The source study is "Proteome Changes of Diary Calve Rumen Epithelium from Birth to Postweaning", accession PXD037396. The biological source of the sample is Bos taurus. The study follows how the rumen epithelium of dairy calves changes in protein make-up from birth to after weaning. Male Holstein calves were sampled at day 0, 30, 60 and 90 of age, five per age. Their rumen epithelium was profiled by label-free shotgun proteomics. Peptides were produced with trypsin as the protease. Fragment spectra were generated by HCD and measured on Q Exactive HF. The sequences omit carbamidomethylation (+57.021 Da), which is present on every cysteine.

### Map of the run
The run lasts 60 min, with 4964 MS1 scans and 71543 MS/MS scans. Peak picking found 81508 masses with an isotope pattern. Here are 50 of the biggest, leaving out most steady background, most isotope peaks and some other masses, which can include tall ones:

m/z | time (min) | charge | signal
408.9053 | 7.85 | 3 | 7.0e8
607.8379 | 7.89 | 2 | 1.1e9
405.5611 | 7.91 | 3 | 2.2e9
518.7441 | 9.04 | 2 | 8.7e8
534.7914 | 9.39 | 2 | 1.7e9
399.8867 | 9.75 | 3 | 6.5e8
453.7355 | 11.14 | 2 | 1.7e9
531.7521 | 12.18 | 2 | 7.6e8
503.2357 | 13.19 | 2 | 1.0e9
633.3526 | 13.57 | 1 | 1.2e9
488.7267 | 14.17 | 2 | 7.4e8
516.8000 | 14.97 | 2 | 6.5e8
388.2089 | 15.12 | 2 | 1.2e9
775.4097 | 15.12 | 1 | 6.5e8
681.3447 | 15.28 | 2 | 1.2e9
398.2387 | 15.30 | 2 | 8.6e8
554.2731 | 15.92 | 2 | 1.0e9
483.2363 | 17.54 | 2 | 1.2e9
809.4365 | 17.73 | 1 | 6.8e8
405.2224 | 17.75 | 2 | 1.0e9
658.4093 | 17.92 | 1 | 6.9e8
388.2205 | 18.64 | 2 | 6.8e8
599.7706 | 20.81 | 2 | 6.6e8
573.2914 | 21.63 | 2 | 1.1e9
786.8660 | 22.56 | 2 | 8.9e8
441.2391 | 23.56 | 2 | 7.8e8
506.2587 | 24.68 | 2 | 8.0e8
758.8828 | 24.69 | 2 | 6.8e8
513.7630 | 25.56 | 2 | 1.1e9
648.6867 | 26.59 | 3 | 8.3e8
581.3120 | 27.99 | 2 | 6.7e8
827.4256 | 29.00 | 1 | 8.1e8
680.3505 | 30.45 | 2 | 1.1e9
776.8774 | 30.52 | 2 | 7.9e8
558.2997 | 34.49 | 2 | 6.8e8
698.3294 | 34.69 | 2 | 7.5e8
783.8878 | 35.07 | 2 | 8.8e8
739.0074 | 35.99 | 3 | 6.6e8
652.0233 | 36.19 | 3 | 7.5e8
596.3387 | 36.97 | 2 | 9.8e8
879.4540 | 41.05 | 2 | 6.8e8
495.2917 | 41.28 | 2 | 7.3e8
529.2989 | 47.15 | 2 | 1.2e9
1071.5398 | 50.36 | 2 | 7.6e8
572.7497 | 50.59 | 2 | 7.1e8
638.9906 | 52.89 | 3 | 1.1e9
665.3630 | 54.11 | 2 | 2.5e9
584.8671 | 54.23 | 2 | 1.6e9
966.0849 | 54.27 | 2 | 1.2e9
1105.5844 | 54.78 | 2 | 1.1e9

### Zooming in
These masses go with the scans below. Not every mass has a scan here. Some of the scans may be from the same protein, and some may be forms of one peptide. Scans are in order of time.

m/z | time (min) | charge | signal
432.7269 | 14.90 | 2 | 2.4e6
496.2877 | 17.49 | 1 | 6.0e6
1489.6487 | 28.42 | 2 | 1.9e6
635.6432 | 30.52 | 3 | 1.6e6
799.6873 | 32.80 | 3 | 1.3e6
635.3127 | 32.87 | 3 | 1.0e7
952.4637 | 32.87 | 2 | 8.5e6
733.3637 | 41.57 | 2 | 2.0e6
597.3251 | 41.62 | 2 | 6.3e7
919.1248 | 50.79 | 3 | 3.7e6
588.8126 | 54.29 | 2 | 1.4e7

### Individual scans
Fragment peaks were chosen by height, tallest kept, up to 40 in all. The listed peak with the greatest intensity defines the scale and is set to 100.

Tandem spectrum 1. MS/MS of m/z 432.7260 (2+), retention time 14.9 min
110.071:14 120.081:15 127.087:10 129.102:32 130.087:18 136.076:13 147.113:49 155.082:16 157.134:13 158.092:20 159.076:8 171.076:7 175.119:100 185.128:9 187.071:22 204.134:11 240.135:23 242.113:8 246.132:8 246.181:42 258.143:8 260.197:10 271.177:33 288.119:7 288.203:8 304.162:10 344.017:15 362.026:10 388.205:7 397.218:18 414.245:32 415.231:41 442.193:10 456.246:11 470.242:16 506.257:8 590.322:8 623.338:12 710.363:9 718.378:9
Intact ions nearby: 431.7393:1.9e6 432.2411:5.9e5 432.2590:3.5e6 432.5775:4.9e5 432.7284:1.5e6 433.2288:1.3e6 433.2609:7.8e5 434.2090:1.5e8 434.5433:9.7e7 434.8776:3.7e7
Peak identities:
- 147.11: y(1)
- 129.10: y(1)-H2O
- 130.09: y(1)-NH3
- 155.08: b(2)
- 136.08: immonium Y
- 623.34: y(5)
- 260.20: y(2)
- 127.09: a(2)
- 442.19: b(5)
- 710.36: y(6)
- 242.11: b(3)
- 288.12: int. SAE
ID: (+26)-AGSAEYLK
Conf.: fairly confident, 85%
Also possible: none in contention

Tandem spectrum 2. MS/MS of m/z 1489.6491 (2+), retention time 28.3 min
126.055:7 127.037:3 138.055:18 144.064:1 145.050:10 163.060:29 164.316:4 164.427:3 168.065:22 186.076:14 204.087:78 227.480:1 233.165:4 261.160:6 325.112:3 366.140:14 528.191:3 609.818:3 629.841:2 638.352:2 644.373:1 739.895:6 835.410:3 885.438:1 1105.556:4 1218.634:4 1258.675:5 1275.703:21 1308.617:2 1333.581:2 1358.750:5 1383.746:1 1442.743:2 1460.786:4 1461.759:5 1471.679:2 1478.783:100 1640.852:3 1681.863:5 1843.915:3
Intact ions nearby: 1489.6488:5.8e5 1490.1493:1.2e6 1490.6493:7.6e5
Peak identities: no assignments
ID: unidentified

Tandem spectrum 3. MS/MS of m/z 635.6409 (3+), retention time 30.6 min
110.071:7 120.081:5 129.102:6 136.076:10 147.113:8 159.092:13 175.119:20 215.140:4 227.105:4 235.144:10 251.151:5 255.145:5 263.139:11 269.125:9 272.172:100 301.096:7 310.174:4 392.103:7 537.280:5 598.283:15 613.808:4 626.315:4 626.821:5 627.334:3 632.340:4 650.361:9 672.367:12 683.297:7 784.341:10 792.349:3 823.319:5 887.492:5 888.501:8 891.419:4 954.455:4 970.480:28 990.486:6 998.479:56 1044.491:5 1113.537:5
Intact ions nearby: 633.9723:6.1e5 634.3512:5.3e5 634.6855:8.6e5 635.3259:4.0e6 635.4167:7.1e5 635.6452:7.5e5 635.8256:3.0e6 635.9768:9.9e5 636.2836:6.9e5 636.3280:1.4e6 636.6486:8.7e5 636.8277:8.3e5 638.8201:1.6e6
Peak identities:
- 159.09: immonium W
- 784.34: y(7)
- 136.08: immonium Y
- 650.36: b(6)
- 147.11: y(1)
- 683.30: y(6)
- 110.07: immonium H
- 129.10: y(1)-H2O
- 537.28: b(5)
- 251.15: b(2)
- 632.34: b(6)-H2O
ID: LHQTGIVN(deam)AWTSGNYDK
Conf.: leaning, 80%
Also possible: none in contention

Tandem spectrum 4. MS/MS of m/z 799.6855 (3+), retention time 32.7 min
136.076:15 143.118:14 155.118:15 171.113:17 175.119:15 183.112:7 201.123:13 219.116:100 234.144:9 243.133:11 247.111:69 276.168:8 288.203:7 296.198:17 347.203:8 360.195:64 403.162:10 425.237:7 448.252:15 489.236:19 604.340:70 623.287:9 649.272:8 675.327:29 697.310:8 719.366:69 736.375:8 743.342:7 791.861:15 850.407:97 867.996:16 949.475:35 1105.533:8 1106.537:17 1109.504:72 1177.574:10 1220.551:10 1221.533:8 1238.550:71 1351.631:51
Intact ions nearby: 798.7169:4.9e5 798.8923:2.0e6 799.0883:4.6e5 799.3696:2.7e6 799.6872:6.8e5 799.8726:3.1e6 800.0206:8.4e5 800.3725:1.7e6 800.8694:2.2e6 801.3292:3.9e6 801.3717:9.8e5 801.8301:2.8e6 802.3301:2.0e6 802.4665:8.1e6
Peak identities:
- 675.33: y(7)
- 171.11: b(2)
- 136.08: immonium Y
- 143.12: a(2)
- 234.14: y(2)
ID: VAYGDDGVTWTEYKDPGASESK plus a sodium ion in place of a proton (+21.982 Da), site not determined
Conf.: tentative, 40%
Also possible: none in contention

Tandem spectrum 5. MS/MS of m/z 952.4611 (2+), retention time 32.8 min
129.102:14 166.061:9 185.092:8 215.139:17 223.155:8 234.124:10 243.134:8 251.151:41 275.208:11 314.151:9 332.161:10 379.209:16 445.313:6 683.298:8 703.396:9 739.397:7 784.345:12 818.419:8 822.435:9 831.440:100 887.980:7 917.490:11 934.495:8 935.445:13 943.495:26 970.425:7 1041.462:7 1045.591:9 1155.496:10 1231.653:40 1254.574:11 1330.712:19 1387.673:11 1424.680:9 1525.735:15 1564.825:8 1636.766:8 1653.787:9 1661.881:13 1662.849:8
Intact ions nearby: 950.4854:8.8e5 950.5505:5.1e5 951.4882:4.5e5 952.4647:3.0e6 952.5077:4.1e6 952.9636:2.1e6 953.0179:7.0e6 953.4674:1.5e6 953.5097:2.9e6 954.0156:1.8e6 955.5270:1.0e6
Peak identities:
- 251.15: b(2)
- 379.21: b(3)
- 1525.74: y(14)
- 129.10: y(1)-H2O
- 784.35: y(7)
- 1254.57: y(11)
- 917.49: b(9)-NH3
- 1155.50: y(10)
- 1653.79: y(15)
- 1424.68: y(13)
- 683.30: y(6)
- 223.16: a(2)
- 1636.77: y(15)-NH3
- 1041.46: y(9)
- 970.43: y(8)
ID: LHQTGIVNAWTSGNYDK
Conf.: fairly confident, 90%
Also possible: none in contention

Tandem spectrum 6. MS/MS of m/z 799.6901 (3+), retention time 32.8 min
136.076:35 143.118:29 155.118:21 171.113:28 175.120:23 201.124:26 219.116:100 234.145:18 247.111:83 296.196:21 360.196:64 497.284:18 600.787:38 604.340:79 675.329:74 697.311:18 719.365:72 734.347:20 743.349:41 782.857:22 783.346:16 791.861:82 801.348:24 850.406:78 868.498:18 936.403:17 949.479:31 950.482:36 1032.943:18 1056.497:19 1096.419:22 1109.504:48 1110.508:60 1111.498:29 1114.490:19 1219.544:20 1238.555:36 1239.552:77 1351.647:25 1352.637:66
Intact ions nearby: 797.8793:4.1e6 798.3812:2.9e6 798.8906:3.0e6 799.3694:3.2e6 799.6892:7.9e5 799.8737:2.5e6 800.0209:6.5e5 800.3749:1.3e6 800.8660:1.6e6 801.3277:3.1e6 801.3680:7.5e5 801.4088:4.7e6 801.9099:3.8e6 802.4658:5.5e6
Peak identities:
- 675.33: y(7)
- 136.08: immonium Y
- 143.12: a(2)
- 171.11: b(2)
- 234.15: y(2)
ID: VAYGDDGVTWTEYKDPGASESK + a sodium ion in place of a proton (+21.982 Da) (site open)
Conf.: tentative, 40%
Also possible: none in contention

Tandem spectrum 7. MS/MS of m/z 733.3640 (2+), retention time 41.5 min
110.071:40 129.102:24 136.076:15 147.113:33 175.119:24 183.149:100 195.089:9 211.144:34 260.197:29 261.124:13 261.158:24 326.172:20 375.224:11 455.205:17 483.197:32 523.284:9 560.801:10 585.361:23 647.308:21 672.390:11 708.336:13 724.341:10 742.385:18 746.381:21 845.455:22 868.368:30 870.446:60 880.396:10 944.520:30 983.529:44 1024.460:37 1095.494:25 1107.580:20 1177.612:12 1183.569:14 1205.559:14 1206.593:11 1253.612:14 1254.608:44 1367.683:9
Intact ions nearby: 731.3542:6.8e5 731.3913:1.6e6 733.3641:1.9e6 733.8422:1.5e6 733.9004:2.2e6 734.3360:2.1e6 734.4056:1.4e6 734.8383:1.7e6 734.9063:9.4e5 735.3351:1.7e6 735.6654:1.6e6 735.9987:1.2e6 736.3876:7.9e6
Peak identities:
- 870.45: y(7)
- 983.53: y(8)
- 110.07: immonium H
- 483.20: b(4)
- 175.12: y(1)
- 742.39: y(6)
- 455.21: a(4)
- 136.08: immonium Y
- 261.12: a(2)
- 1177.61: y(10)
- 560.80: y(9)++
- 724.34: b(6)
ID: (+26)-DFGHIQYVAAYR
Conf.: leaning, 65%
Also possible: none in contention

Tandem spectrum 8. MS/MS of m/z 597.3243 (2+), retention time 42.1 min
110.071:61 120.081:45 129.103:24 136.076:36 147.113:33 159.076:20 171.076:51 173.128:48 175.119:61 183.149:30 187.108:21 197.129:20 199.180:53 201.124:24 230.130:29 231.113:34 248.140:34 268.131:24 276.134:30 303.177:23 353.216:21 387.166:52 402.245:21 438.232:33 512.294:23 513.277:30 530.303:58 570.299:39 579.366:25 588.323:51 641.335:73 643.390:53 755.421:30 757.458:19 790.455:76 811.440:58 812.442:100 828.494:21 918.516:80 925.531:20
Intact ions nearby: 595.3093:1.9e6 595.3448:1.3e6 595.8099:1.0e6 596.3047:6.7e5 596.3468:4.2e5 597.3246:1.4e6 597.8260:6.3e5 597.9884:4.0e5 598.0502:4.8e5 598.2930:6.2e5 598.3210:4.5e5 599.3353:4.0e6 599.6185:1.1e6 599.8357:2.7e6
Peak identities:
- 918.52: y(8)
- 790.46: y(7)
- 175.12: y(1)
- 530.30: y(5)
- 643.39: y(6)
- 387.17: b(3)-NH3
- 588.32: precursor-H2O++
- 120.08: immonium F
- 248.14: a(2)
- 276.13: b(2)
- 513.28: y(5)-NH3
- 303.18: y(3)
- 402.25: y(4)
ID: QFQFIQVAGR
Conf.: confident, 99%
Also possible: none in contention

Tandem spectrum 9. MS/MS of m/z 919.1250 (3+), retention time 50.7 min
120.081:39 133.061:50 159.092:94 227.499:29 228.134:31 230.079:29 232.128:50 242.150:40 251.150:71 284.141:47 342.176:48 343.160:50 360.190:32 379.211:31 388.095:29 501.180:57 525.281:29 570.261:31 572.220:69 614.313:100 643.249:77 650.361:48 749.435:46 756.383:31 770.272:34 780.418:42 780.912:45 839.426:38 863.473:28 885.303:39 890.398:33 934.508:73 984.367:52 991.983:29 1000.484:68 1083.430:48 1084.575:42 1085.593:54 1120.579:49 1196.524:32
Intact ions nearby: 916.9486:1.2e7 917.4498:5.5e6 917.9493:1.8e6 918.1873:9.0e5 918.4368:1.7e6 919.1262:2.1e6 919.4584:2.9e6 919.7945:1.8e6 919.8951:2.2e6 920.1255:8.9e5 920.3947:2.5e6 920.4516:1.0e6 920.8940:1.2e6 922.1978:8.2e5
Peak identities:
- 159.09: immonium W
- 934.51: b(9)
- 251.15: b(2)
- 1000.48: b(18)++
- 232.13: y(2)
- 133.06: y(1)
- 343.16: y(3)-NH3
- 1120.58: b(10)
- 650.36: b(6)
- 342.18: y(3)-H2O
- 749.44: b(7)
- 360.19: y(3)
- 379.21: b(3)
- 525.28: int. PWIQ
- 991.98: b(18)-NH3++
- 863.47: b(8)
ID: LHQTGIVNAWTSGNYDKNPWIQVN
Conf.: fairly confident, 90%
Also possible: none in contention

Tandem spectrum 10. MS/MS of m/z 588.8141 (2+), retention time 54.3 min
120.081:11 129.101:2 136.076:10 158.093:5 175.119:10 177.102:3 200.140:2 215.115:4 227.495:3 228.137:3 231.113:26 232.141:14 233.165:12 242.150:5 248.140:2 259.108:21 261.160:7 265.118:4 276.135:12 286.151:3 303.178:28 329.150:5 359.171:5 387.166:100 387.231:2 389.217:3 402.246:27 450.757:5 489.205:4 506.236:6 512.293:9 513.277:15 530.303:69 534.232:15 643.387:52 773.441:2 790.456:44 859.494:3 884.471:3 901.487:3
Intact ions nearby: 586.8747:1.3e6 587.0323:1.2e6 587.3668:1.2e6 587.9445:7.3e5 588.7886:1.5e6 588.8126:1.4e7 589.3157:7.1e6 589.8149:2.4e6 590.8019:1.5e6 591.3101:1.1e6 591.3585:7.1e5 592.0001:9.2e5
Relative to scan 8, this peptide measures about 17.02 Da lighter. Recurring here: that scan's y(1), y(3), y(4), y(5), y(6) and y(7). Moved by the same mass: that scan's b(2) to 259.11.
Peak identities:
- 387.17: b(3)
- 530.30: y(5)
- 643.39: y(6)
- 790.46: y(7)
- 303.18: y(3)
- 402.25: y(4)
- 231.11: a(2)
- 259.11: b(2)
- 513.28: y(5)-NH3
- 534.23: b(4)
- 232.14: y(2)
- 233.17: int. FI-CO
- 276.14: int. FQ
- 120.08: immonium F
- 175.12: y(1)
- 261.16: int. FI
- 359.17: a(3)
- 242.15: int. IQ
- 158.09: y(1)-NH3
- 215.12: y(2)-NH3
- 286.15: y(3)-NH3
- 901.49: y(8)-NH3
- 389.22: int. QFI
- 228.14: int. QV
- 200.14: int. QV-CO
- 248.14: int. FQ-CO
ID: (pyro)-QFQFIQVAGR
Conf.: confident, 99%
Also possible: none in contention

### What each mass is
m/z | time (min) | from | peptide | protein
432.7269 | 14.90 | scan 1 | (+26)-AGSAEYLK | MFGE8
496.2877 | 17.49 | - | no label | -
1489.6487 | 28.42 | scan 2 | no label | -
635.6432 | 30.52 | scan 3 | LHQTGIVN(deam)AWTSGNYDK (uncertain) | MFGE8, if the peptide is right
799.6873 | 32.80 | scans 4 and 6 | VAYGDDGVTWTEYKDPGASESK + a sodium ion in place of a proton (+21.982 Da) (site open) (only a guess) | MFGE8, if the peptide is right
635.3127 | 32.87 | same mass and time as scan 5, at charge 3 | LHQTGIVNAWTSGNYDK | MFGE8
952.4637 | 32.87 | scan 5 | LHQTGIVNAWTSGNYDK | MFGE8
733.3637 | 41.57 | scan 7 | (+26)-DFGHIQYVAAYR (uncertain) | MFGE8, if the peptide is right
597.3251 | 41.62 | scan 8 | QFQFIQVAGR | MFGE8
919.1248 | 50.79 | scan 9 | LHQTGIVNAWTSGNYDKNPWIQVN | MFGE8
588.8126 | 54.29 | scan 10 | (pyro)-QFQFIQVAGR | MFGE8

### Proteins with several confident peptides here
- Scans 1, 5, 8, 9 and 10: 4 peptides of Lactadherin (MFGE8, Q95114). These scans cover residues 147-170, 188-195 and 207-216 of its 427 residues. Scans 3, 4, 6 and 7 may belong here too.